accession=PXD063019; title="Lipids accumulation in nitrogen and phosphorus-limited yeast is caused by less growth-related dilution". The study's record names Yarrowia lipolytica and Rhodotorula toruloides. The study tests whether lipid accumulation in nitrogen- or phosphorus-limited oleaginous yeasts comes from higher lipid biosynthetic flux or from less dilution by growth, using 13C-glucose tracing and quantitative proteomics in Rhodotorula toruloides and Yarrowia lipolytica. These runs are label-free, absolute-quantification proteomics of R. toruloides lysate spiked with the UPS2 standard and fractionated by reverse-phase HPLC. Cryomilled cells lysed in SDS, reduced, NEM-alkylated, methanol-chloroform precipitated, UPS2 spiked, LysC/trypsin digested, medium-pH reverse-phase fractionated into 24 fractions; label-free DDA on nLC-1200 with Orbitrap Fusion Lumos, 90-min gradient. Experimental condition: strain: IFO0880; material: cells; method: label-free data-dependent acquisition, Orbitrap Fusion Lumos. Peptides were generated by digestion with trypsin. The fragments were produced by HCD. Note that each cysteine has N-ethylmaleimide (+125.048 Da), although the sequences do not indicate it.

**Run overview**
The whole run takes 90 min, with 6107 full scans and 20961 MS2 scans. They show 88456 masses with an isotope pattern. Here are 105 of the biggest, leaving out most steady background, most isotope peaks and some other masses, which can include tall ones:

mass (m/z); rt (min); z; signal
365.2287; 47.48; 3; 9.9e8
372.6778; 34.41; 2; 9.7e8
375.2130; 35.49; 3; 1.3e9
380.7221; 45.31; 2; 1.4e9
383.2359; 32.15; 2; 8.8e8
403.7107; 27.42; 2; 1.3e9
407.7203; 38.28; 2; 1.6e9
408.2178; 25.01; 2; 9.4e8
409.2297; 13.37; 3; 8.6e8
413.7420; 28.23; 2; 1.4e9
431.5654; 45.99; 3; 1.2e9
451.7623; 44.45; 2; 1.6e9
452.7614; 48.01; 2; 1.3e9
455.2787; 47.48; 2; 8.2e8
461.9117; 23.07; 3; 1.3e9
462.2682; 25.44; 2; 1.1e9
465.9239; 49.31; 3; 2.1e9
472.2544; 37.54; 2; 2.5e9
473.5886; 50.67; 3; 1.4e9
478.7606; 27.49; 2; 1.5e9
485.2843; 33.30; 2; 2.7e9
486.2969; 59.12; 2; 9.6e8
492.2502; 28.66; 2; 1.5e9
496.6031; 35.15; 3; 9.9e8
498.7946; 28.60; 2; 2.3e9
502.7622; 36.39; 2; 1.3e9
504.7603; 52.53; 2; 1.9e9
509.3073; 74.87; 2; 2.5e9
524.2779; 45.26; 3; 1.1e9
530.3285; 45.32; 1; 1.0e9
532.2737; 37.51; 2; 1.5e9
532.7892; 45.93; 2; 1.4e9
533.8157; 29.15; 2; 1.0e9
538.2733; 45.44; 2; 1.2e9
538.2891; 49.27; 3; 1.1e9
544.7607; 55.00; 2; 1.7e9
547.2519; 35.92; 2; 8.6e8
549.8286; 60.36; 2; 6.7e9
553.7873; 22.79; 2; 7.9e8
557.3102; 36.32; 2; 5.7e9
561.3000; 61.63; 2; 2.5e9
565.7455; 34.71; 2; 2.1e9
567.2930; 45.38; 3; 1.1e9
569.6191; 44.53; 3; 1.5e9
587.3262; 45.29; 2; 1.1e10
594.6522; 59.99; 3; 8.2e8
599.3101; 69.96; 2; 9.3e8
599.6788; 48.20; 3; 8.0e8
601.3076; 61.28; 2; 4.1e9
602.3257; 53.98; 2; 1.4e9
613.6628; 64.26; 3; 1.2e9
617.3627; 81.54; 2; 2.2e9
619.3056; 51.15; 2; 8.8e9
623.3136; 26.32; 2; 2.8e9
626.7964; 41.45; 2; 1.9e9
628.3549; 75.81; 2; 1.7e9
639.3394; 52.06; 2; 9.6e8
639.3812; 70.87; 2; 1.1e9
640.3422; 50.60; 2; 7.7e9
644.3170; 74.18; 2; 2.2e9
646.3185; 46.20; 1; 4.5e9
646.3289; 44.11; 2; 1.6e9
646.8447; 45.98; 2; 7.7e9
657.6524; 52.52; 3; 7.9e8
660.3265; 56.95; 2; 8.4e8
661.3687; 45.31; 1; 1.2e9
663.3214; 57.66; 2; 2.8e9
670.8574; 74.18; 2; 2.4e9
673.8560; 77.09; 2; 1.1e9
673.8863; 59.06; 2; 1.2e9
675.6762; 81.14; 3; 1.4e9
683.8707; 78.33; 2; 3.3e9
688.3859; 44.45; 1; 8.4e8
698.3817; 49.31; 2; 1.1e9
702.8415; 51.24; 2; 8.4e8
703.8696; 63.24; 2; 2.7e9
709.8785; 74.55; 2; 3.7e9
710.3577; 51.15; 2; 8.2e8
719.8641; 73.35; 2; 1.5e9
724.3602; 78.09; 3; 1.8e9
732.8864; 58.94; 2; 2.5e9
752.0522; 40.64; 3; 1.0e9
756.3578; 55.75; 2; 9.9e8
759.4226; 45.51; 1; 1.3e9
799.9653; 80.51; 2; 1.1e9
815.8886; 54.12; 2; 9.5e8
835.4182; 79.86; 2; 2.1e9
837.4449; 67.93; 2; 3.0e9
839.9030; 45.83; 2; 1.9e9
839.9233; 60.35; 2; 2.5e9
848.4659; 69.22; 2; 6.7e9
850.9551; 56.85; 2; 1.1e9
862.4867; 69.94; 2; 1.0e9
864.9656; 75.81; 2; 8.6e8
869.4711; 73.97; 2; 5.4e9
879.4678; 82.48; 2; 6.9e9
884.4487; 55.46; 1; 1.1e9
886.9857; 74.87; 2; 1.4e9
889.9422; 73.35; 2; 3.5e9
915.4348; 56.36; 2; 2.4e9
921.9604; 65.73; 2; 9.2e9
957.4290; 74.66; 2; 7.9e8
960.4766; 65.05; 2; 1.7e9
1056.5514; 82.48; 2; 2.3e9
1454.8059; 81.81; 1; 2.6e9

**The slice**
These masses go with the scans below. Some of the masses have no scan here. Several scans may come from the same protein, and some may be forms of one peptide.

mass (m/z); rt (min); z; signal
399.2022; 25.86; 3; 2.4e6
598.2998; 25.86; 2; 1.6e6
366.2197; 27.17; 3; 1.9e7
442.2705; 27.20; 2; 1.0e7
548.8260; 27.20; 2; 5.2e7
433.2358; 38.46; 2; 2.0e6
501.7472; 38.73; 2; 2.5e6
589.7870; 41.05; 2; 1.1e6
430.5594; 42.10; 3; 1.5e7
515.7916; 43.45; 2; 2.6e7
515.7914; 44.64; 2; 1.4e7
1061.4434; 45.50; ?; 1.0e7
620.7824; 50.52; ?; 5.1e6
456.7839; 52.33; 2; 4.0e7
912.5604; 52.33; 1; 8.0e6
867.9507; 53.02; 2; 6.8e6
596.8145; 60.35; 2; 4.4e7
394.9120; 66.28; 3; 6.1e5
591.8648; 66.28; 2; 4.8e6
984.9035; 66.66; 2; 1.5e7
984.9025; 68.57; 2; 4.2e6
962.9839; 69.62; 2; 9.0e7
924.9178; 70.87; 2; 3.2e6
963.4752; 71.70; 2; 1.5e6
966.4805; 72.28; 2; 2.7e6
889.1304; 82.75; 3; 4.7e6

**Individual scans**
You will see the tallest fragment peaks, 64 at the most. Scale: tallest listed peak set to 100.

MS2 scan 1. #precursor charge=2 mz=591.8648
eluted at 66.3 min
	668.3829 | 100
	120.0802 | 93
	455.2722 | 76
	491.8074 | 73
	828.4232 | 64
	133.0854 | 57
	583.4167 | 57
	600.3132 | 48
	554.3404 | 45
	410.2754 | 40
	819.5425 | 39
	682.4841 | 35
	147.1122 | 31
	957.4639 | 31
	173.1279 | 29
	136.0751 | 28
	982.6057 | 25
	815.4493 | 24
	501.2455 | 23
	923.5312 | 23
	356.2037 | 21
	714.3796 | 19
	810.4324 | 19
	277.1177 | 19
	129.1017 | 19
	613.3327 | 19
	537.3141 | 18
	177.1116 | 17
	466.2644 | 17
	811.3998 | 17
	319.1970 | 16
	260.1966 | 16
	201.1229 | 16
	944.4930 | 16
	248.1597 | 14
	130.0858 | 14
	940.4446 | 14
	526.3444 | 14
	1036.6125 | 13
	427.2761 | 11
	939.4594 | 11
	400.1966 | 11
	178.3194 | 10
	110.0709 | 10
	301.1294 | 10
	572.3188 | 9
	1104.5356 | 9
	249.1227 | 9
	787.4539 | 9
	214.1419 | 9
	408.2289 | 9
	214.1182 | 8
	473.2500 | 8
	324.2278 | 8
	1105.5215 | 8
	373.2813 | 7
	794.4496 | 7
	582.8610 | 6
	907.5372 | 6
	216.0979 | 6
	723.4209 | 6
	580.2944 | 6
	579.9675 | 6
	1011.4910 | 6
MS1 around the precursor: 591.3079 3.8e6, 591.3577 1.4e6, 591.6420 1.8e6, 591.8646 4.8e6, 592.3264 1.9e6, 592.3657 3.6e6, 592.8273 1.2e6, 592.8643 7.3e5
Sequences that fit:
1) SLYHVPLLLK, probability 0.99
Source protein: CTP synthase (AAT19DRAFT_16475, A0A2T0A3H6)
Explained peaks: 110.0709 immonium H, 129.1017 y1-H2O, 130.0858 y1-NH3, 136.0751 immonium Y, 147.1122 y1, 173.1279 a2, 201.1229 b2, 260.1966 y2, 324.2278 PLL internal, 373.2813 y3, 400.1966 YHV internal, 410.2754 y7^2+, 473.2500 a4, 491.8074 y8^2+, 501.2455 b4, 572.3188 a5, 582.8610 parent-H2O^2+, 583.4167 y5, 600.3132 b5, 682.4841 y6, 819.5425 y7, 923.5312 b8, 982.6057 y8, 1036.6125 b9

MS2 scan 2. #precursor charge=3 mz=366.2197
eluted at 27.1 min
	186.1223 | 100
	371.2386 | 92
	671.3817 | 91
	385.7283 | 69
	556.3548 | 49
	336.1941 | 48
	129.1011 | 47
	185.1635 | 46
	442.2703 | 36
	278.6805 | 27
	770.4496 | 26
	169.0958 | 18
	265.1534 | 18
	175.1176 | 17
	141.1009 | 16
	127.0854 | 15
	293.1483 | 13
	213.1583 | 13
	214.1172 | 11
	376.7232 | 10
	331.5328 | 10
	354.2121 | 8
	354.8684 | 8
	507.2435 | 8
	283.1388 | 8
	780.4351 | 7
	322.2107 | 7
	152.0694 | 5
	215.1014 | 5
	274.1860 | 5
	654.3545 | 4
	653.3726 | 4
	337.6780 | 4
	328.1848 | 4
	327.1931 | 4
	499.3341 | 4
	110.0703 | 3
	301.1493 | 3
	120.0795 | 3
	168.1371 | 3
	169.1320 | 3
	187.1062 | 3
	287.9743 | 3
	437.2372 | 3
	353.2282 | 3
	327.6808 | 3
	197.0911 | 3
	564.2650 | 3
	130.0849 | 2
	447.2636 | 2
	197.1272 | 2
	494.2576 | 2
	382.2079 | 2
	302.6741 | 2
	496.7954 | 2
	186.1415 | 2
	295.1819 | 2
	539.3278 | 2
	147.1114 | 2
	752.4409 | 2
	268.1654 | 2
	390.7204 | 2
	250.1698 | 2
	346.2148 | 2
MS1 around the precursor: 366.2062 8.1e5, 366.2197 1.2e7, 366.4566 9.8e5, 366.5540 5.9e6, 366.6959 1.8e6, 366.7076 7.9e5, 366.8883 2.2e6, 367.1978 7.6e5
Sequences that fit:
1) NVIVDGKPVR, probability 0.99
Source protein: RHTO0S15e04170g1_1 (RHTO0S_15e04170g, A0A061BDC1)
Explained peaks: 169.1320 PV-CO internal, 175.1176 y1, 185.1635 VI-CO internal, 186.1223 y3^2+, 187.1062 VD-CO internal, 197.0911 b2-NH3, 197.1272 PV internal, 213.1583 VI internal, 214.1172 b2, 215.1014 VD internal, 250.1698 y4^2+, 274.1860 y2, 278.6805 y5^2+, 295.1819 y8^3+, 301.1493 DGK internal, 327.6808 y6-NH3^2+, 328.1848 IVD internal, 336.1941 y6^2+, 353.2282 y3-H2O, 354.2121 y3-NH3, 371.2386 y3, 376.7232 y7-H2O^2+, 385.7283 y7^2+, 442.2703 y8^2+, 499.3341 y4, 539.3278 y5-NH3, 556.3548 y5, 653.3726 y6-H2O, 654.3545 y6-NH3, 671.3817 y6, 752.4409 y7-H2O, 770.4496 y7

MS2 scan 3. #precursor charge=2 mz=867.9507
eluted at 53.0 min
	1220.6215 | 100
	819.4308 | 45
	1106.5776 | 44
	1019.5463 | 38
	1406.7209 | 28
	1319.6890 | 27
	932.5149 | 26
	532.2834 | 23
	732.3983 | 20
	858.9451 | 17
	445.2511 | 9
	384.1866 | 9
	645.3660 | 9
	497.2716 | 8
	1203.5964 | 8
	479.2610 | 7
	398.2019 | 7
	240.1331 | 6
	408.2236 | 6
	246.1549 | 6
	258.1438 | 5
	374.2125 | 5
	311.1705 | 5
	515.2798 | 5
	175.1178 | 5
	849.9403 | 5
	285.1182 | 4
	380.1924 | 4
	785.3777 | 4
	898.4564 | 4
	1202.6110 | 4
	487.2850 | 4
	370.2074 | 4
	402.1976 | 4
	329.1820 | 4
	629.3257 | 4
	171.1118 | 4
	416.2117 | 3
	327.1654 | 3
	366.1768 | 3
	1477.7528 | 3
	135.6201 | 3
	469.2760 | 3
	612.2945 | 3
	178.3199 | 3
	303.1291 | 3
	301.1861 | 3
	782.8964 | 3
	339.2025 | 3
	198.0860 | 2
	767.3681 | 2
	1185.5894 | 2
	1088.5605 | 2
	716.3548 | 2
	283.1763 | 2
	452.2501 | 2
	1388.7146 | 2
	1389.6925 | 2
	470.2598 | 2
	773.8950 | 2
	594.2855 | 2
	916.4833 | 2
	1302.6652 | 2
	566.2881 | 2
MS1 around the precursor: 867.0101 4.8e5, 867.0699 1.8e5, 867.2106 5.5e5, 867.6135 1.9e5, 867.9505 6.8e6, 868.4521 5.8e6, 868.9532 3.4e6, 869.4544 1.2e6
Sequences that fit:
1) IGSASVNSSLSSLSAQAR, probability 0.99
Source protein: Calcium-transporting ATPase (AAT19DRAFT_15156, A0A2T0A6F2)
Explained peaks: 171.1118 b2, 175.1178 y1, 240.1331 b3-H2O, 246.1549 y2, 258.1438 b3, 301.1861 a4, 303.1291 GSAS internal, 311.1705 b4-H2O, 329.1820 b4, 374.2125 y3, 398.2019 b5-H2O, 402.1976 NSSL internal, 416.2117 b5, 445.2511 y4, 487.2850 a6, 497.2716 b6-H2O, 515.2798 b6, 532.2834 y5, 612.2945 b7-NH3, 629.3257 b7, 645.3660 y6, 716.3548 b8, 732.3983 y7, 773.8950 y16-H2O^2+, 782.8964 y16^2+, 785.3777 b9-H2O, 819.4308 y8, 858.9451 parent-H2O^2+, 898.4564 b10-H2O, 932.5149 y9, 1019.5463 y10, 1088.5605 y11-H2O, 1106.5776 y11, 1202.6110 y12-H2O, 1203.5964 y12-NH3, 1220.6215 y12, 1302.6652 y13-NH3, 1319.6890 y13, 1388.7146 y14-H2O, 1389.6925 y14-NH3, 1406.7209 y14, 1477.7528 y15

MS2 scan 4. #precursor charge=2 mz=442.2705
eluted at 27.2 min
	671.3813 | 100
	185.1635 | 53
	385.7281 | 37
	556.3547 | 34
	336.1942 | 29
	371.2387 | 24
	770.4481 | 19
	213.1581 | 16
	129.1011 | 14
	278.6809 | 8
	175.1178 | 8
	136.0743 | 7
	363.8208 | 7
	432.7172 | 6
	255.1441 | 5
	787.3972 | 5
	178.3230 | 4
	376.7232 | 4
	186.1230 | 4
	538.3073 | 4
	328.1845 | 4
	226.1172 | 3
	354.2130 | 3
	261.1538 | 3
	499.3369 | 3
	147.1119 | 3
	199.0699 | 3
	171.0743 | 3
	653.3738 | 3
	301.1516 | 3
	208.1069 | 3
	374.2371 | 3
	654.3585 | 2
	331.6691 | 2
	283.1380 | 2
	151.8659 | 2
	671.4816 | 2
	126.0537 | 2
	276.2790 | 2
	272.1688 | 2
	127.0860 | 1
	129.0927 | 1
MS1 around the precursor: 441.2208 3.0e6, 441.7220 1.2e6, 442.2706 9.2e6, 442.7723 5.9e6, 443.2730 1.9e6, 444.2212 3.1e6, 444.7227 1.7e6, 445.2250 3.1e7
Relative to scan 2, the neutral mass is about 213.11 Da lighter. The peaks in common include that scan's y3, y4, y5, y5^2+, y6, y6^2+, y7 and y7^2+.
Sequences that fit:
1) IVDGKPVR, probability 0.99
Source protein: RHTO0S15e04170g1_1 (RHTO0S_15e04170g, A0A061BDC1)
Explained peaks: 175.1178 y1, 185.1635 a2, 186.1230 GK internal, 213.1581 b2, 278.6809 y5^2+, 301.1516 DGK internal, 328.1845 b3, 336.1942 y6^2+, 354.2130 y3-NH3, 371.2387 y3, 376.7232 y7-H2O^2+, 385.7281 y7^2+, 499.3369 y4, 556.3547 y5, 653.3738 y6-H2O, 654.3585 y6-NH3, 671.3813 y6, 770.4481 y7

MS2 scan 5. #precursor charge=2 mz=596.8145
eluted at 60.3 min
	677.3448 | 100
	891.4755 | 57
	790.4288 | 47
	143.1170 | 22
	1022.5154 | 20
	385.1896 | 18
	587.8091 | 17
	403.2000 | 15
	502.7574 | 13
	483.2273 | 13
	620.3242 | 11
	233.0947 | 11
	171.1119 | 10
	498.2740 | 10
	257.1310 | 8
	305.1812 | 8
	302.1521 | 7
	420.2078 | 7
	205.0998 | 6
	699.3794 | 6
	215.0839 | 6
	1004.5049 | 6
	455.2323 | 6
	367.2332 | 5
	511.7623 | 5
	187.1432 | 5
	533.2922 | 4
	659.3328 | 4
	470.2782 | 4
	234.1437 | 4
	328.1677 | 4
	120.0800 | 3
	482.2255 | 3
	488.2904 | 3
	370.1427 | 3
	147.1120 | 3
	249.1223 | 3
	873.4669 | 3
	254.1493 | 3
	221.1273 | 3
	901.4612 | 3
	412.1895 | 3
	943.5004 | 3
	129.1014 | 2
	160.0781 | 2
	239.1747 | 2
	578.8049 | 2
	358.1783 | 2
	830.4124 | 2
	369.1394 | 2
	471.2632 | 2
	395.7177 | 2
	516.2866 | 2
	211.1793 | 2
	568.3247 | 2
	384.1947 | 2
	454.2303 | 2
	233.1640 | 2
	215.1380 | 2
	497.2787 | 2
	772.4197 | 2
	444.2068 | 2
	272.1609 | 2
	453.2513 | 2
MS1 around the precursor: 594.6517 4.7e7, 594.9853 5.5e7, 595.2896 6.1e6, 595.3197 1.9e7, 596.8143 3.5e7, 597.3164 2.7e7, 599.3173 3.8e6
Sequences that fit:
1) GLMTIGSLDASK, probability 0.99
Source protein: Pyridoxal phosphate homeostasis protein (AAT19DRAFT_12408, A0A2T0AG73)
Explained peaks: 129.1014 y1-H2O, 143.1170 a2, 147.1120 y1, 171.1119 b2, 187.1432 TI-CO internal, 205.0998 MT-CO internal, 215.0839 MT-H2O internal, 215.1380 TI internal, 233.0947 MT internal, 234.1437 y2, 254.1493 TIG-H2O internal, 272.1609 TIG internal, 302.1521 b3, 305.1812 y3, 385.1896 b4-H2O, 395.7177 y8^2+, 403.2000 b4, 420.2078 y4, 488.2904 a5, 498.2740 b5-H2O, 502.7574 y10-H2O^2+, 511.7623 y10^2+, 516.2866 b5, 533.2922 y5, 587.8091 parent-H2O^2+, 620.3242 y6, 659.3328 y7-H2O, 677.3448 y7, 772.4197 y8-H2O, 790.4288 y8, 873.4669 y9-H2O, 891.4755 y9, 1004.5049 y10-H2O, 1022.5154 y10

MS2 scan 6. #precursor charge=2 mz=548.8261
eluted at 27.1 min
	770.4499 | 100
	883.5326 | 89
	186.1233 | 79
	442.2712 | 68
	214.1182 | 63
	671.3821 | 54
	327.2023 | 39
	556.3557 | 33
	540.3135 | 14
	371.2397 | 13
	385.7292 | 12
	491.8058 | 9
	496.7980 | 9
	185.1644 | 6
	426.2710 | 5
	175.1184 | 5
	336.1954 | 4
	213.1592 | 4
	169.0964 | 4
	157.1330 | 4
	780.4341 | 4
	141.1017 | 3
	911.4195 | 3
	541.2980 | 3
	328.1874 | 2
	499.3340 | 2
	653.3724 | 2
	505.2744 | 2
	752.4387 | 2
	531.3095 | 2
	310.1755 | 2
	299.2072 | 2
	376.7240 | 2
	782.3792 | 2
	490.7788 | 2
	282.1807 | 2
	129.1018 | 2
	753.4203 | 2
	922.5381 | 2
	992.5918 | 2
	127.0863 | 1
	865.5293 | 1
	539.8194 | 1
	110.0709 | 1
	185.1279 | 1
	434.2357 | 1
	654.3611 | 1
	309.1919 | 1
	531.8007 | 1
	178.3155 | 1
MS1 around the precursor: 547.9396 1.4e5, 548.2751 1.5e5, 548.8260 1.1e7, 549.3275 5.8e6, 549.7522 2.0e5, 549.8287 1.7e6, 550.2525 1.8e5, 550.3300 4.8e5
Same neutral mass as scan 2, in a different charge state and at about the same time. The peaks in common include that scan's y3, y4, y5, y6, y6^2+, y7, y7^2+ and y8^2+.
Sequences that fit:
1) NVIVDGKPVR, probability 0.99
Source protein: RHTO0S15e04170g1_1 (RHTO0S_15e04170g, A0A061BDC1)
Explained peaks: 175.1184 y1, 185.1644 VI-CO internal, 186.1233 a2, 213.1592 VI internal, 214.1182 b2, 299.2072 a3, 309.1919 b3-H2O, 310.1755 b3-NH3, 327.2023 b3, 328.1874 IVD internal, 336.1954 y6^2+, 371.2397 y3, 376.7240 y7-H2O^2+, 385.7292 y7^2+, 426.2710 b4, 442.2712 y8^2+, 491.8058 y9^2+, 499.3340 y4, 539.8194 parent-H2O^2+, 540.3135 parent-NH3^2+, 541.2980 b5, 556.3557 y5, 653.3724 y6-H2O, 654.3611 y6-NH3, 671.3821 y6, 752.4387 y7-H2O, 753.4203 y7-NH3, 770.4499 y7, 865.5293 y8-H2O, 883.5326 y8, 922.5381 b9
Further peaks fit a co-eluting peptide: AIENYATASR, 2+, precursor 548.27. Ions: 185.1279 b2, 434.2357 y4, 505.2744 y5, 782.3792 y7, 911.4195 y8

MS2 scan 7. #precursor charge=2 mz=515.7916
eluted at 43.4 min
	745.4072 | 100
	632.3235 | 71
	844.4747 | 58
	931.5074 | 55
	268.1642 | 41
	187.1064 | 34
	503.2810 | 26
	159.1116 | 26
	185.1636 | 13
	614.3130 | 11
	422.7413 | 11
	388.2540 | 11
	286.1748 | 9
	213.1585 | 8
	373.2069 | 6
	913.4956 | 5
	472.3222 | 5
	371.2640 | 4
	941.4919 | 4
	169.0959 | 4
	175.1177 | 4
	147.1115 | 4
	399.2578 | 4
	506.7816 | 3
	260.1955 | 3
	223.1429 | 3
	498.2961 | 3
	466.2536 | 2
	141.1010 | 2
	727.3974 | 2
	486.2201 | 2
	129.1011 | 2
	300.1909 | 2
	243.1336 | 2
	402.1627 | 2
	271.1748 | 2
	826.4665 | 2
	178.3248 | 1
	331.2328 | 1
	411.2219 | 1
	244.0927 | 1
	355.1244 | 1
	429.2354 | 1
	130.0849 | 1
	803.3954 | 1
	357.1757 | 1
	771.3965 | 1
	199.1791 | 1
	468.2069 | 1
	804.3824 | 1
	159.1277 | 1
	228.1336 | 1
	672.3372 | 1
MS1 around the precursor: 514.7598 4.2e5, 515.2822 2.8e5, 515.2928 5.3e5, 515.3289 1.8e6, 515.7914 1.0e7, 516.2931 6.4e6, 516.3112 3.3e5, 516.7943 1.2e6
Sequences that fit:
1) VSVIEN(deam)GALK, probability 0.99
Source protein: Calcium-transporting ATPase (AAT19DRAFT_15156, A0A2T0A6F2)
Explained peaks: 129.1011 y1-H2O, 130.0849 y1-NH3, 147.1115 y1, 159.1116 a2, 169.0959 b2-H2O, 185.1636 VI-CO internal, 187.1064 b2, 213.1585 VI internal, 243.1336 IE internal, 244.0927 N(deam)GA internal, 260.1955 y2, 268.1642 b3-H2O, 286.1748 b3, 300.1909 SVI internal, 331.2328 y3, 357.1757 N(deam)GAL internal, 371.2640 a4, 373.2069 y7^2+, 388.2540 y4, 399.2578 b4, 422.7413 y8^2+, 429.2354 SVIE internal, 466.2536 y9^2+, 503.2810 y5, 506.7816 parent-H2O^2+, 614.3130 y6-H2O, 632.3235 y6, 727.3974 y7-H2O, 745.4072 y7, 826.4665 y8-H2O, 844.4747 y8, 913.4956 y9-H2O, 931.5074 y9

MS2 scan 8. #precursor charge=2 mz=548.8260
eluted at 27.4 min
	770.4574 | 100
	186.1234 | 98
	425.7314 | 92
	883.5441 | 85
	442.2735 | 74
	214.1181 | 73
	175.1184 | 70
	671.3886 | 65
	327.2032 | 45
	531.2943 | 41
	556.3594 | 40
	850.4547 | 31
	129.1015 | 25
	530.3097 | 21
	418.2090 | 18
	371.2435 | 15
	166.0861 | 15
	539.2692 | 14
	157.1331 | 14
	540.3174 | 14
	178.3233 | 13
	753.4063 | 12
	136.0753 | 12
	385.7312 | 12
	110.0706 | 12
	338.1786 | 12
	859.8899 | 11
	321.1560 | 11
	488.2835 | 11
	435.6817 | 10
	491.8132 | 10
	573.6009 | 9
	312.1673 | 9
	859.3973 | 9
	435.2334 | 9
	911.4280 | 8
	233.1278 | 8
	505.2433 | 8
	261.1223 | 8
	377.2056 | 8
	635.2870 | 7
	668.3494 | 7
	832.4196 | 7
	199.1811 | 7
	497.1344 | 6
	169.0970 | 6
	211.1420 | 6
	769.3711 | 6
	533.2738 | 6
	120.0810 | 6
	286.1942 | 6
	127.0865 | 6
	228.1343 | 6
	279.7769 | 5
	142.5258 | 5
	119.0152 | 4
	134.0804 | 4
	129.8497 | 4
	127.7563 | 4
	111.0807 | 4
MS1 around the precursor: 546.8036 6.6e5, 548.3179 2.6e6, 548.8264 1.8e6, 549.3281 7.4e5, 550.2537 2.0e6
The same neutral mass as scan 2, at another charge and at about the same time. Recurring here: scan 2's b2, y1, y3, y5, y6, y7, y7^2+ and y8^2+.
Sequences that fit:
1) NVIVDGKPVR, probability 0.99
Source protein: RHTO0S15e04170g1_1 (RHTO0S_15e04170g, A0A061BDC1)
Explained peaks: 175.1184 y1, 186.1234 a2, 214.1181 b2, 327.2032 b3, 371.2435 y3, 385.7312 y7^2+, 442.2735 y8^2+, 491.8132 y9^2+, 540.3174 parent-NH3^2+, 556.3594 y5, 671.3886 y6, 770.4574 y7, 883.5441 y8

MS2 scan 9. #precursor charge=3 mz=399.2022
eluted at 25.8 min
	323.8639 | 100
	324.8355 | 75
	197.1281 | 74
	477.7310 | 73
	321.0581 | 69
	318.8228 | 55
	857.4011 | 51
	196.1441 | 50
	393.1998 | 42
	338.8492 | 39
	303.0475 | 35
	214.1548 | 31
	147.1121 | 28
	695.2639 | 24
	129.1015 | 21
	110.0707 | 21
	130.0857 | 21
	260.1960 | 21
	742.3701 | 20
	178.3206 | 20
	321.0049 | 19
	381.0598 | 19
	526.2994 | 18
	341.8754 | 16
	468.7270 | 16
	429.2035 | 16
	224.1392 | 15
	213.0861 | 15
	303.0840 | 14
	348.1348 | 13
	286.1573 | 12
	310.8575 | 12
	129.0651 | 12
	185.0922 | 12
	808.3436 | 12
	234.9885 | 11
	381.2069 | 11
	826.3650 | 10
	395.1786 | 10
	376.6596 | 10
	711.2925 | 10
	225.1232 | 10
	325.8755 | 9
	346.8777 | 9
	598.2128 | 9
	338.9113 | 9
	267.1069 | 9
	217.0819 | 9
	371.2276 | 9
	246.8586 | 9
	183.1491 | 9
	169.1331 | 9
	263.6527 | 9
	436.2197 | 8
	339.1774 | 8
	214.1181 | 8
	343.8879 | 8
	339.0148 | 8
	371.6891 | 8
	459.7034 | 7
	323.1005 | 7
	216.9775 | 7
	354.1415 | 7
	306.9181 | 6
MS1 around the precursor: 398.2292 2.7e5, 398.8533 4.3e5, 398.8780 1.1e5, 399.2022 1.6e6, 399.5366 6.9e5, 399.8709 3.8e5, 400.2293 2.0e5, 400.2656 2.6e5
Sequences that fit:
1) QLPDSEHELK, probability 0.99
Source protein: DNA repair protein RAD50 (AAT19DRAFT_10801, A0A2S9ZY21)
Explained peaks: 110.0707 immonium H, 129.1015 y1-H2O, 130.0857 y1-NH3, 147.1121 y1, 214.1548 a2, 224.1392 b2-H2O, 225.1232 b2-NH3, 260.1960 y2, 263.6527 y4^2+, 318.8228 y8^3+, 354.1415 SEH internal, 371.2276 y3-H2O, 371.6891 y6^2+, 393.1998 parent-H2O^3+, 395.1786 b7-H2O^2+, 429.2035 y7^2+, 436.2197 b4-H2O, 459.7034 b8-H2O^2+, 468.7270 y8-H2O^2+, 477.7310 y8^2+, 526.2994 y4, 695.2639 PDSEHE internal, 742.3701 y6, 857.4011 y7

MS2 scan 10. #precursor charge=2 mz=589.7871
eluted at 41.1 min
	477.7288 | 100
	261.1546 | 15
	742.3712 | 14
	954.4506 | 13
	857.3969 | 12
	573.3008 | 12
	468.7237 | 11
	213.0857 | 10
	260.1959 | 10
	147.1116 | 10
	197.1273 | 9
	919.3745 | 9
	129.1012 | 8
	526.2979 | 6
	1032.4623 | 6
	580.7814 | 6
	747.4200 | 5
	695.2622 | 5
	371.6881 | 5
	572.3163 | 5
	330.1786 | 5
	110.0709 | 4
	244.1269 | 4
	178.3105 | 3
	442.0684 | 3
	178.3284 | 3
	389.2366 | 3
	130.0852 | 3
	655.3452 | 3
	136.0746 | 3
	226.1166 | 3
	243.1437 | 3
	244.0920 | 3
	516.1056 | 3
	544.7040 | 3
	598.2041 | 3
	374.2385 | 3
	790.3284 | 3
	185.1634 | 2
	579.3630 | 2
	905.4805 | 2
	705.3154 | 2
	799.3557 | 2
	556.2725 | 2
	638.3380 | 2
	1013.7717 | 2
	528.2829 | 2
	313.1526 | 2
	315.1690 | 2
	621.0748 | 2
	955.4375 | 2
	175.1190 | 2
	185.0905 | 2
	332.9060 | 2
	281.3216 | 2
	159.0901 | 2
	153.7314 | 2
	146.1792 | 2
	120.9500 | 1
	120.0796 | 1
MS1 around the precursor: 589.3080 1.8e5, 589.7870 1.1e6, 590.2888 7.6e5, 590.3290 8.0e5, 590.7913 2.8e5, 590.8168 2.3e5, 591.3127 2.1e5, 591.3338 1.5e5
Compared with scan 9, the neutral mass is about 17.03 Da lighter. Recurring here: scan 9's y1, y2, y4, y6, y6^2+, y7 and y8^2+.
Sequences that fit:
1) (pyro)-QLPDSEHELK, probability 0.99
Source protein: DNA repair protein RAD50 (AAT19DRAFT_10801, A0A2S9ZY21)
Explained peaks: 110.0709 immonium H, 129.1012 y1-H2O, 130.0852 y1-NH3, 147.1116 y1, 185.0905 PD-CO internal, 197.1273 a2, 213.0857 PD internal, 260.1959 y2, 371.6881 y6^2+, 389.2366 y3, 468.7237 y8-H2O^2+, 477.7288 y8^2+, 526.2979 y4, 580.7814 parent-H2O^2+, 655.3452 y5, 695.2622 PDSEHE internal, 742.3712 y6, 790.3284 b7, 857.3969 y7, 919.3745 b8, 954.4506 y8, 1032.4623 b9

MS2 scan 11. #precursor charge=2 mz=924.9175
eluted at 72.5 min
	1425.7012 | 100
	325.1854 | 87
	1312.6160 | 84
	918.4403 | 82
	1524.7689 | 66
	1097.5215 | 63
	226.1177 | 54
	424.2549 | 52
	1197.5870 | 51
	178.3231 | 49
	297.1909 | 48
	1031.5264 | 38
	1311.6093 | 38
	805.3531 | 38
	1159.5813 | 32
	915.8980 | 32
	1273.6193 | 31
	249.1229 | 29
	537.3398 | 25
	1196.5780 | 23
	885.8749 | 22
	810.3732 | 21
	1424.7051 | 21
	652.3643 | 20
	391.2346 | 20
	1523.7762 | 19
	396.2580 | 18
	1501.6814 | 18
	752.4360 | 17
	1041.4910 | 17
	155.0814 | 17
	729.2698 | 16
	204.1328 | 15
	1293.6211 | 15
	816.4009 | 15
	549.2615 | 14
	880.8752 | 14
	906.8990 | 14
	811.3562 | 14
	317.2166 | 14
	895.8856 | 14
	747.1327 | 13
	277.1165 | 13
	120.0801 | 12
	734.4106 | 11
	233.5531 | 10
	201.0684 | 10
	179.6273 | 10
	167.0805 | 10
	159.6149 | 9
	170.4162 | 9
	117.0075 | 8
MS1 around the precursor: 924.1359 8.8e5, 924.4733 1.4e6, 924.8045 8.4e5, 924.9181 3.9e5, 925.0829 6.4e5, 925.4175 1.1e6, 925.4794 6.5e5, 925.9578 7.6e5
Sequences that fit:
1) EFACNGAIIEDEDLGK, probability 0.99
Source protein: Rab escort protein (Rt10032_c01g0599, A0A511K8B2)
Explained peaks: 120.0801 immonium F, 204.1328 y2, 249.1229 a2, 277.1165 b2, 317.2166 y3, 729.2698 b6-H2O, 805.3531 y7, 918.4403 y8, 1031.5264 y9, 1159.5813 y11, 1273.6193 y12, 1501.6814 y13

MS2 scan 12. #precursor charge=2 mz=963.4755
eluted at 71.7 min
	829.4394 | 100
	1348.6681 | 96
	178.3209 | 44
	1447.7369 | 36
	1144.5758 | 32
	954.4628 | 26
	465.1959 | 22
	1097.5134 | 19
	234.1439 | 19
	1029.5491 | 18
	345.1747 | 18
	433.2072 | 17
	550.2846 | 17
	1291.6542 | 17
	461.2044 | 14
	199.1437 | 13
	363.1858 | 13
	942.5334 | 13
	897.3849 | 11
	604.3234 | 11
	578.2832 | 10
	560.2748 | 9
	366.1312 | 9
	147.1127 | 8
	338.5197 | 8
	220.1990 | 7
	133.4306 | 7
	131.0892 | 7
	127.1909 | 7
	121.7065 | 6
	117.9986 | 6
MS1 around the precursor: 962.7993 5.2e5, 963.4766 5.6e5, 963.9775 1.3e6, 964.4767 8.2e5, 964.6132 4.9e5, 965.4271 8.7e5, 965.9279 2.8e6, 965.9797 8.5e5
Sequences that fit:
1) LN(deam)SYVGFDSLPQQIESK, probability 0.95
Source protein: RHTO0S15e04170g1_1 (RHTO0S_15e04170g, A0A061BDC1)
Explained peaks: 147.1127 y1, 234.1439 y2, 345.1747 y3-H2O, 363.1858 y3, 366.1312 N(deam)SY internal, 461.2044 b4-H2O, 465.1959 N(deam)SYV internal, 550.2846 a5, 560.2748 b5-H2O, 578.2832 b5, 604.3234 y5, 829.4394 y7, 897.3849 b8, 942.5334 y8, 954.4628 parent-H2O^2+, 1029.5491 y9, 1097.5134 b10, 1144.5758 y10, 1291.6542 y11, 1348.6681 y12, 1447.7369 y13

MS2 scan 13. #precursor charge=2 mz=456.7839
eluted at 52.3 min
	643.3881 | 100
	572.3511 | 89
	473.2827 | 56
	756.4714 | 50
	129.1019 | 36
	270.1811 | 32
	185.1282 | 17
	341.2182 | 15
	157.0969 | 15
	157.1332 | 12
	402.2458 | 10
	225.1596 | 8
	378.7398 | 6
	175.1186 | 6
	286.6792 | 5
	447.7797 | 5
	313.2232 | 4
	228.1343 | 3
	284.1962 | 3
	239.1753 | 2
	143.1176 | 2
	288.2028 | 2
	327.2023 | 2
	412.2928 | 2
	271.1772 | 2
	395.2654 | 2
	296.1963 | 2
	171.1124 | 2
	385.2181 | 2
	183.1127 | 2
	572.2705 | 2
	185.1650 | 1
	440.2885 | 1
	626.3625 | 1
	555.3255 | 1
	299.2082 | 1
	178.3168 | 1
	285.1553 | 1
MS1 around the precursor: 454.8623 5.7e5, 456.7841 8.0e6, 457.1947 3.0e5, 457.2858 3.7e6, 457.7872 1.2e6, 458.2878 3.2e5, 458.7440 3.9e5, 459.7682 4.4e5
Sequences that fit:
1) GVLAVANIR, probability 0.99
Source protein: Prolyl endopeptidase (AAT19DRAFT_14232, A0A2T0AB22)
Explained peaks: 129.1019 a2, 143.1176 AV-CO internal, 157.0969 b2, 157.1332 LA-CO internal, 171.1124 AV internal, 175.1186 y1, 185.1282 LA internal, 228.1343 NI internal, 270.1811 b3, 271.1772 y2-NH3, 284.1962 VLA internal, 285.1553 VAN internal, 286.6792 y5^2+, 288.2028 y2, 313.2232 a4, 341.2182 b4, 378.7398 y7^2+, 385.2181 y3-NH3, 402.2458 y3, 412.2928 a5, 440.2885 b5, 447.7797 parent-H2O^2+, 473.2827 y4, 555.3255 y5-NH3, 572.3511 y5, 626.3625 y6-NH3, 643.3881 y6, 756.4714 y7

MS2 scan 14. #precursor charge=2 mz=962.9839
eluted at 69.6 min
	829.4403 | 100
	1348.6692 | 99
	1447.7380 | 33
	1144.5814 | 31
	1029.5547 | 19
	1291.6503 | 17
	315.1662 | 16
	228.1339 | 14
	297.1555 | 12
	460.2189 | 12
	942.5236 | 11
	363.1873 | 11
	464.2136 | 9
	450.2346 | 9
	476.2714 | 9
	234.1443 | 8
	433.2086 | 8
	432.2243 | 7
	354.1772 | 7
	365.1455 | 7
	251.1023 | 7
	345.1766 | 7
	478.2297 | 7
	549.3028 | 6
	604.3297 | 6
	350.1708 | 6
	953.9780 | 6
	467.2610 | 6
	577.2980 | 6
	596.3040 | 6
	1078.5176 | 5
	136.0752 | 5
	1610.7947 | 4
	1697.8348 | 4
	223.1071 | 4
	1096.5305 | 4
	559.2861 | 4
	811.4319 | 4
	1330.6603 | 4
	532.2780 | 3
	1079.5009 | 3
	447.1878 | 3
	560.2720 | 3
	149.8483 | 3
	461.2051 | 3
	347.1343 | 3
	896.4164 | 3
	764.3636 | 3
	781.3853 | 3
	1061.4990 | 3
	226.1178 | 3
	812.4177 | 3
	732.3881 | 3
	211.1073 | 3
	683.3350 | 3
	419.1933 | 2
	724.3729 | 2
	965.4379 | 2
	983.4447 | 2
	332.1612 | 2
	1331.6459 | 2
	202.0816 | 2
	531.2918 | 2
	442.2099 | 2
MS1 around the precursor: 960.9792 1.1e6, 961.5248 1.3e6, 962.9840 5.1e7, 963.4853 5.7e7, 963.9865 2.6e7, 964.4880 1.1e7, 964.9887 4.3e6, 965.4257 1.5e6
Against scan 12, this peptide measures about 0.98 Da lighter. Shared peaks include scan 12's y5, y7, y8, y9, y10, y11, y12 and y13. Shifted by that mass: scan 12's b5 to 577.2980, b8 to 896.4164, b10 to 1096.5305.
Sequences that fit:
1) LNSYVGFDSLPQQIESK, probability 0.99
Source protein: RHTO0S15e04170g1_1 (RHTO0S_15e04170g, A0A061BDC1)
Explained peaks: 136.0752 immonium Y, 202.0816 NS internal, 211.1073 b2-NH3, 223.1071 SY-CO internal, 226.1178 PQ internal, 228.1339 b2, 234.1443 y2, 251.1023 SY internal, 297.1555 b3-H2O, 315.1662 b3, 332.1612 SYV-H2O internal, 345.1766 y3-H2O, 347.1343 NSY-H2O internal, 350.1708 SYV internal, 354.1772 PQQ internal, 363.1873 y3, 365.1455 NSY internal, 419.1933 VGFD internal, 450.2346 a4, 460.2189 b4-H2O, 461.2051 b4-NH3, 464.2136 NSYV internal, 467.2610 LPQQ internal, 476.2714 y4, 478.2297 b4, 549.3028 a5, 559.2861 b5-H2O, 560.2720 b5-NH3, 577.2980 b5, 596.3040 PQQIE internal, 604.3297 y5, 683.3350 PQQIES internal, 724.3729 y13^2+, 732.3881 y6, 764.3636 b7-NH3, 781.3853 b7, 811.4319 y7-H2O, 812.4177 y7-NH3, 829.4403 y7, 896.4164 b8, 942.5236 y8, 953.9780 parent-H2O^2+, 965.4379 b9-H2O, 983.4447 b9, 1029.5547 y9, 1078.5176 b10-H2O, 1079.5009 b10-NH3, 1096.5305 b10, 1144.5814 y10, 1291.6503 y11, 1330.6603 y12-H2O, 1331.6459 y12-NH3, 1348.6692 y12, 1447.7380 y13, 1610.7947 y14, 1697.8348 y15

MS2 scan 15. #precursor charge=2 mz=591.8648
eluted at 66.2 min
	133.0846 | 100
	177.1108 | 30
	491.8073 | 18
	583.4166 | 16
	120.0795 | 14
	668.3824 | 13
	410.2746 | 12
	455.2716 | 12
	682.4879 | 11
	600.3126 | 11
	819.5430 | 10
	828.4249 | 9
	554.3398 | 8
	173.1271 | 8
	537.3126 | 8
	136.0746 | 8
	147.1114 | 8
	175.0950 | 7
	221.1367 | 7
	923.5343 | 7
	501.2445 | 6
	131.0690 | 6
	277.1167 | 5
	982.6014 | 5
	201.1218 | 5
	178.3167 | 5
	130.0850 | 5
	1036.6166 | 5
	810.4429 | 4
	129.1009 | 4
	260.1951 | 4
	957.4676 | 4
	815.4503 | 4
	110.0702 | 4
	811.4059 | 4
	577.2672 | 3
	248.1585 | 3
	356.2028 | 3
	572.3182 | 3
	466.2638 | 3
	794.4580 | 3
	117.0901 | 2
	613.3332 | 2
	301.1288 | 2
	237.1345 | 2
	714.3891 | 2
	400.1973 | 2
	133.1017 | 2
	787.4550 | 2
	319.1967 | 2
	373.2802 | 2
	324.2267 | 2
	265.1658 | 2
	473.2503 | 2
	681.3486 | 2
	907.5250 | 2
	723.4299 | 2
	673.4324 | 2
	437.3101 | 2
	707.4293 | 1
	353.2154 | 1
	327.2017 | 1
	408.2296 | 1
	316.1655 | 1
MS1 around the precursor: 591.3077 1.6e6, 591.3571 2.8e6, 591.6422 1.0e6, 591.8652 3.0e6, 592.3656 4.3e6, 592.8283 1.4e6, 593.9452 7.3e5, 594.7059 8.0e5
Same precursor as scan 1 and at about the same time. The peaks in common include that scan's y2, y3, y5, y6, y7, y7^2+, y8 and y8^2+.
Sequences that fit:
1) SLYHVPLLLK, probability 0.99
Source protein: CTP synthase (AAT19DRAFT_16475, A0A2T0A3H6)
Explained peaks: 110.0702 immonium H, 129.1009 y1-H2O, 130.0850 y1-NH3, 136.0746 immonium Y, 147.1114 y1, 173.1271 a2, 201.1218 b2, 260.1951 y2, 324.2267 PLL internal, 373.2802 y3, 400.1973 YHV internal, 410.2746 y7^2+, 437.3101 PLLL internal, 473.2503 a4, 491.8073 y8^2+, 501.2445 b4, 572.3182 a5, 583.4166 y5, 600.3126 b5, 682.4879 y6, 810.4429 b7, 819.5430 y7, 923.5343 b8, 982.6014 y8, 1036.6166 b9

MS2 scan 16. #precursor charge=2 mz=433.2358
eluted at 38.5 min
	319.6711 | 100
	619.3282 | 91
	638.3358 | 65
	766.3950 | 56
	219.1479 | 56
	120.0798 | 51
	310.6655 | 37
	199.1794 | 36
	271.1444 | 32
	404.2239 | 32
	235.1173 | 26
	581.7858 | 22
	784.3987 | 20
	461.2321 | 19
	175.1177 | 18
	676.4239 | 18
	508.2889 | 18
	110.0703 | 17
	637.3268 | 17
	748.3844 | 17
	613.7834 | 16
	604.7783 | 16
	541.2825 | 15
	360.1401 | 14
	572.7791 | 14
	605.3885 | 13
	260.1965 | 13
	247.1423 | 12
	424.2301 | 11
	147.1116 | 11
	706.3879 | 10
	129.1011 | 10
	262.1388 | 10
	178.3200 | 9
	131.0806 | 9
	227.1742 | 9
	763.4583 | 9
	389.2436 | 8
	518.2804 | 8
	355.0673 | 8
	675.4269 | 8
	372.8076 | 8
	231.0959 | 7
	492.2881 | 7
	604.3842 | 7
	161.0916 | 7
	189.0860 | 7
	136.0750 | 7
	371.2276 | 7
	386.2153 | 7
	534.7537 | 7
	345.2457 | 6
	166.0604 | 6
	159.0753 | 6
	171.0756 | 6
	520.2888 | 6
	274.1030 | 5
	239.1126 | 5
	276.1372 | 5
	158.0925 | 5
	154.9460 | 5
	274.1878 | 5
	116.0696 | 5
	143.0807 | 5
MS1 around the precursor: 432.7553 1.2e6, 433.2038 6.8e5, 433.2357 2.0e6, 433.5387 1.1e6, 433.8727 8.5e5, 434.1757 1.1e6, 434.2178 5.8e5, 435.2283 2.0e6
Sequences that fit:
1) VFTEELK, probability 0.95
Source protein: Prolyl endopeptidase (AAT19DRAFT_14232, A0A2T0AB22)
Explained peaks: 120.0798 immonium F, 129.1011 y1-H2O, 147.1116 y1, 219.1479 a2, 247.1423 b2, 260.1965 y2, 360.1401 TEE internal, 371.2276 y3-H2O, 389.2436 y3, 424.2301 parent-H2O^2+, 518.2804 y4, 619.3282 y5, 748.3844 y6-H2O, 766.3950 y6

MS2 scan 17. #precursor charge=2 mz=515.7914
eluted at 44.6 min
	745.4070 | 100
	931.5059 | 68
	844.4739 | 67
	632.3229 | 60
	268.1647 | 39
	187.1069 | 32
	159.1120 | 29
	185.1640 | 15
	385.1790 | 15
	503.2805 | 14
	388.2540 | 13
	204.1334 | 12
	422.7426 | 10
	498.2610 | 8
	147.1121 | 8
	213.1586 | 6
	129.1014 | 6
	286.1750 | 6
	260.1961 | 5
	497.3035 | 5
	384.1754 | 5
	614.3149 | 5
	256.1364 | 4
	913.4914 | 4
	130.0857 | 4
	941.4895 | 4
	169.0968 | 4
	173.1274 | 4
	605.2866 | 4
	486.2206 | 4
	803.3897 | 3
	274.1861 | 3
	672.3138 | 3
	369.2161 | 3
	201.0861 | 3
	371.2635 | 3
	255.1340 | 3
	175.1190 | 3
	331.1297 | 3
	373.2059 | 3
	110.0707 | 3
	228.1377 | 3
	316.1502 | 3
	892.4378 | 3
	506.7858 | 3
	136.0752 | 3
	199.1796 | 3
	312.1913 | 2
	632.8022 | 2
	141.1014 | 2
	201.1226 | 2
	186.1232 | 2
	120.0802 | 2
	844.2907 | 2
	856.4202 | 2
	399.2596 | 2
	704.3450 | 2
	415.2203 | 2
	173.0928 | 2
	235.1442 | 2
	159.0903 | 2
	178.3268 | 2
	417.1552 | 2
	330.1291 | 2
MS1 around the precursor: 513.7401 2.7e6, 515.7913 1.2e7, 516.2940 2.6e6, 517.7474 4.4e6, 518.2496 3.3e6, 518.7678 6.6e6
The same precursor as scan 7. The peaks in common include that scan's y4, y5, y6, y7, y7^2+, y8, y8^2+ and y9.
Sequences that fit:
1) VSVIEN(deam)GALK, probability 0.99
Source protein: Calcium-transporting ATPase (AAT19DRAFT_15156, A0A2T0A6F2)
Explained peaks: 129.1014 y1-H2O, 130.0857 y1-NH3, 147.1121 y1, 159.1120 a2, 169.0968 b2-H2O, 185.1640 VI-CO internal, 187.1069 b2, 213.1586 VI internal, 260.1961 y2, 268.1647 b3-H2O, 286.1750 b3, 371.2635 a4, 373.2059 y7^2+, 388.2540 y4, 399.2596 b4, 422.7426 y8^2+, 503.2805 y5, 506.7858 parent-H2O^2+, 614.3149 y6-H2O, 632.3229 y6, 745.4070 y7, 844.4739 y8, 913.4914 y9-H2O, 931.5059 y9

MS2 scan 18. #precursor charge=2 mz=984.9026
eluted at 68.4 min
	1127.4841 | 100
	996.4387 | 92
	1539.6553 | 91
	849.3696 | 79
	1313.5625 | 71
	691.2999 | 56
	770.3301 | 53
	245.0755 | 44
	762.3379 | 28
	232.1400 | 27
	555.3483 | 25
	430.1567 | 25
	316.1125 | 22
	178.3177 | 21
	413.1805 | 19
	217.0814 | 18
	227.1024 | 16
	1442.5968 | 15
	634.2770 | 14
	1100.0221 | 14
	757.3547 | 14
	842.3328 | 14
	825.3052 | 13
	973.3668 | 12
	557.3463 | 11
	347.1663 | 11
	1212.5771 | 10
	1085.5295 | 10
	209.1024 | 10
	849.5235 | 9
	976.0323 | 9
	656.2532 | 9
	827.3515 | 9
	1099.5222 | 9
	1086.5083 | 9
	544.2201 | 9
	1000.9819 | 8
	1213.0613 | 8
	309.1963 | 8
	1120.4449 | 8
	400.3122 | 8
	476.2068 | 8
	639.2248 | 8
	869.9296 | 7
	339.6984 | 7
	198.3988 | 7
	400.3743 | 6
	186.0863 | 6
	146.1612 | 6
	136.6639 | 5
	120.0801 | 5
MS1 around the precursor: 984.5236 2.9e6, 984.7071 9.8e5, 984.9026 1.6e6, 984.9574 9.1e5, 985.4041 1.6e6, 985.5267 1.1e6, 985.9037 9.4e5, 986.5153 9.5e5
Sequences that fit:
1) DEANPEWMFSAGGTEDGR, probability 0.99
Source protein: Prolyl endopeptidase (AAT19DRAFT_14232, A0A2T0AB22)
Explained peaks: 120.0801 immonium F, 186.0863 AN internal, 217.0814 a2, 227.1024 PE internal, 232.1400 y2, 245.0755 b2, 316.1125 b3, 347.1663 y3, 413.1805 PEW internal, 430.1567 b4, 476.2068 y4, 544.2201 PEWM internal, 634.2770 y6, 639.2248 b6-NH3, 656.2532 b6, 691.2999 y7, 762.3379 y8, 770.3301 y14^2+, 825.3052 b7-NH3, 827.3515 y15^2+, 842.3328 b7, 849.3696 y9, 973.3668 b8, 996.4387 y10, 1120.4449 b9, 1127.4841 y11, 1313.5625 y12, 1442.5968 y13, 1539.6553 y14

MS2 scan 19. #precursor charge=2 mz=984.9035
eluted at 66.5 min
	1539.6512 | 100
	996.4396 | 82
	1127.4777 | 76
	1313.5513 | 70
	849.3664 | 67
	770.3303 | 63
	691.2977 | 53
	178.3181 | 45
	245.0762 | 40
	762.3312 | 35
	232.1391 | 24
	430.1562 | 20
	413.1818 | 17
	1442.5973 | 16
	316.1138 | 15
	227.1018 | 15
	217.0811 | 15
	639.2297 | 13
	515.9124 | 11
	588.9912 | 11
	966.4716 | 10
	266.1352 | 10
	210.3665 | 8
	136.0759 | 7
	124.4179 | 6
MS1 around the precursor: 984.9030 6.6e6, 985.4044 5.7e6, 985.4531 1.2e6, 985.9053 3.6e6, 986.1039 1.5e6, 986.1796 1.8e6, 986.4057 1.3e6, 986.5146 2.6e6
The same precursor as scan 18, but 2 min earlier. Shared peaks include scan 18's y8, y9, y10, y11, y12, y13, y14 and y14^2+.
Sequences that fit:
1) DEANPEWMFSAGGTEDGR, probability 0.99
Source protein: Prolyl endopeptidase (AAT19DRAFT_14232, A0A2T0AB22)
Explained peaks: 217.0811 a2, 227.1018 PE internal, 232.1391 y2, 245.0762 b2, 316.1138 b3, 413.1818 PEW internal, 430.1562 b4, 639.2297 b6-NH3, 691.2977 y7, 762.3312 y8, 770.3303 y14^2+, 849.3664 y9, 996.4396 y10, 1127.4777 y11, 1313.5513 y12, 1442.5973 y13, 1539.6512 y14

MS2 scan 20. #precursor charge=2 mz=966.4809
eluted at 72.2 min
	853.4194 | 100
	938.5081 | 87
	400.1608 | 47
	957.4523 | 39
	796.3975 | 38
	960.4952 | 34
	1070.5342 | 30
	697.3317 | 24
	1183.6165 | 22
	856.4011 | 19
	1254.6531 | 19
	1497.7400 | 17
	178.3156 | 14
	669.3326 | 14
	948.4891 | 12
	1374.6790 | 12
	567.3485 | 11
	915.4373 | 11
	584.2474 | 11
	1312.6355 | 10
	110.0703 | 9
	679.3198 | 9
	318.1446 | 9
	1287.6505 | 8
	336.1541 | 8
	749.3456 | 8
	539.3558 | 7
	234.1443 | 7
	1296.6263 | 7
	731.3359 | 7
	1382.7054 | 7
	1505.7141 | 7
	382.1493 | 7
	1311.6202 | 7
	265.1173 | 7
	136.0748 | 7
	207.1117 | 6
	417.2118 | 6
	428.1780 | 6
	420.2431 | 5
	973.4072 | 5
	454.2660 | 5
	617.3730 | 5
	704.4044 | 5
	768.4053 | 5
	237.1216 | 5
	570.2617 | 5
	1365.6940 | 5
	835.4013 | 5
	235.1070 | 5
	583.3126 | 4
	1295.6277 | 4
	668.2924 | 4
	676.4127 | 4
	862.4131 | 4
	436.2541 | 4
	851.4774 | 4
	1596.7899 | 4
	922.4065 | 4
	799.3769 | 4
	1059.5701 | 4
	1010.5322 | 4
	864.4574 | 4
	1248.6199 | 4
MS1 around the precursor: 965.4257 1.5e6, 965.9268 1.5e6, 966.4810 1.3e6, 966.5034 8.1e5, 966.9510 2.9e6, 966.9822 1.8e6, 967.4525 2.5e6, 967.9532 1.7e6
Sequences that fit:
1) SFTVDQALLTGESYSVSK, probability 0.99
Source protein: Calcium-transporting ATPase (AAT19DRAFT_15156, A0A2T0A6F2)
Explained peaks: 136.0748 immonium Y, 207.1117 a2, 234.1443 y2, 235.1070 b2, 318.1446 b3-H2O, 336.1541 b3, 417.2118 b4-H2O, 420.2431 y4, 583.3126 y5, 731.3359 b7-H2O, 749.3456 b7, 799.3769 y7, 856.4011 y8, 957.4523 y9, 1070.5342 y10, 1183.6165 y11, 1254.6531 y12, 1365.6940 y13-NH3, 1382.7054 y13, 1497.7400 y14

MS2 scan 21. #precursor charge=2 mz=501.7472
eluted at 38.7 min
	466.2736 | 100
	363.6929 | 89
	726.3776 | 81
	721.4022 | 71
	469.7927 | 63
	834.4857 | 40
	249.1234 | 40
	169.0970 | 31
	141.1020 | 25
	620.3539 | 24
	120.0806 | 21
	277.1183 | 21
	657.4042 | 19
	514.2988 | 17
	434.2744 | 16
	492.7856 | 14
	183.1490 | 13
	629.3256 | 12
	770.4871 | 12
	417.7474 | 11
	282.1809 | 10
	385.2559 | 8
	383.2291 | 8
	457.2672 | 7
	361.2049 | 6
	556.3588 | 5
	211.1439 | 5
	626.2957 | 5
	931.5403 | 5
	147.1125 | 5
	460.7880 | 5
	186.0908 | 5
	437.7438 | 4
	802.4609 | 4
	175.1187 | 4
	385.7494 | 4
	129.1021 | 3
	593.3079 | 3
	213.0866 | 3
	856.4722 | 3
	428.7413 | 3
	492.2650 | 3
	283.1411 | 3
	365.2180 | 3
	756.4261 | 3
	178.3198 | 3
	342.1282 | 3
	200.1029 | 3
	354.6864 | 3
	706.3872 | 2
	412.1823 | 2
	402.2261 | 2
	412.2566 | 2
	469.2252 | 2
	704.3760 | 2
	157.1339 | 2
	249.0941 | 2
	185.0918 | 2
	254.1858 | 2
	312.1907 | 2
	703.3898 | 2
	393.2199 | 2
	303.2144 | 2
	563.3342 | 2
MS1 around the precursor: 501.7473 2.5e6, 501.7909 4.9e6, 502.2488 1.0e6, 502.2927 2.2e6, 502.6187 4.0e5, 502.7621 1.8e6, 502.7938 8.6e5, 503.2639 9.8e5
Sequences that fit:
1) FEPDEPIR, probability 0.99
Source protein: RHTO0S15e04170g1_1 (RHTO0S_15e04170g, A0A061BDC1)
Explained peaks: 120.0806 immonium F, 175.1187 y1, 249.1234 a2, 277.1183 b2, 342.1282 EPD internal, 354.6864 y6-H2O^2+, 363.6929 y6^2+, 385.2559 y3, 514.2988 y4, 629.3256 y5, 726.3776 y6

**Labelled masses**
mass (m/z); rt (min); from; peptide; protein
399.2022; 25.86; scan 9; QLPDSEHELK; DNA repair protein RAD50 (A0A2S9ZY21)
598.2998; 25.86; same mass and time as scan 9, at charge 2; QLPDSEHELK; DNA repair protein RAD50 (A0A2S9ZY21)
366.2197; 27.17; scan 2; NVIVDGKPVR; RHTO0S15e04170g1_1 (A0A061BDC1)
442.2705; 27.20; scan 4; IVDGKPVR; RHTO0S15e04170g1_1 (A0A061BDC1)
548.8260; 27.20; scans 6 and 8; NVIVDGKPVR; RHTO0S15e04170g1_1 (A0A061BDC1)
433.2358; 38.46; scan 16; VFTEELK; Prolyl endopeptidase (A0A2T0AB22)
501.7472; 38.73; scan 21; FEPDEPIR; RHTO0S15e04170g1_1 (A0A061BDC1)
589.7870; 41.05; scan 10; (pyro)-QLPDSEHELK; DNA repair protein RAD50 (A0A2S9ZY21)
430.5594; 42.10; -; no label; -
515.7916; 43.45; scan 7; VSVIEN(deam)GALK; Calcium-transporting ATPase (A0A2T0A6F2)
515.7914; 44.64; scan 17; VSVIEN(deam)GALK; Calcium-transporting ATPase (A0A2T0A6F2)
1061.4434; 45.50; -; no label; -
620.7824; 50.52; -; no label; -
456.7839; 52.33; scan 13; GVLAVANIR; Prolyl endopeptidase (A0A2T0AB22)
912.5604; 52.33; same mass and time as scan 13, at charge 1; GVLAVANIR; Prolyl endopeptidase (A0A2T0AB22)
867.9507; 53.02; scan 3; IGSASVNSSLSSLSAQAR; Calcium-transporting ATPase (A0A2T0A6F2)
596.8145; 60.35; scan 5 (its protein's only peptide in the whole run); GLMTIGSLDASK; Pyridoxal phosphate homeostasis protein (A0A2T0AG73) (rests on one peptide)
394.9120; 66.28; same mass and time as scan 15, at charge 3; SLYHVPLLLK; CTP synthase (A0A2T0A3H6)
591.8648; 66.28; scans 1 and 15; SLYHVPLLLK; CTP synthase (A0A2T0A3H6)
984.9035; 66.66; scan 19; DEANPEWMFSAGGTEDGR; Prolyl endopeptidase (A0A2T0AB22)
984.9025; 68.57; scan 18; DEANPEWMFSAGGTEDGR; Prolyl endopeptidase (A0A2T0AB22)
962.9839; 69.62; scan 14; LNSYVGFDSLPQQIESK; RHTO0S15e04170g1_1 (A0A061BDC1)
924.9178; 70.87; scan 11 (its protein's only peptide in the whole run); EFACNGAIIEDEDLGK; Rab escort protein (A0A511K8B2) (rests on one peptide)
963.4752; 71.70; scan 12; LN(deam)SYVGFDSLPQQIESK; RHTO0S15e04170g1_1 (A0A061BDC1)
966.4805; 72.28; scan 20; SFTVDQALLTGESYSVSK; Calcium-transporting ATPase (A0A2T0A6F2)
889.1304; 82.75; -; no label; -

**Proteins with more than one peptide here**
- Scans 2, 4, 6, 8, 12, 14 and 21: 4 peptides of RHTO0S15e04170g1_1 (RHTO0S_15e04170g, A0A061BDC1). These scans cover residues 15-31, 70-77 and 245-254 of its 321 residues.
- Scans 3, 7, 17 and 20: 3 peptides of Calcium-transporting ATPase (AAT19DRAFT_15156, A0A2T0A6F2). These scans cover residues 171-188, 364-373 and 448-465 of its 994 residues.
- Scans 13, 16, 18 and 19: 3 peptides of Prolyl endopeptidase (AAT19DRAFT_14232, A0A2T0AB22). These scans cover residues 119-125, 313-330 and 589-597 of its 796 residues.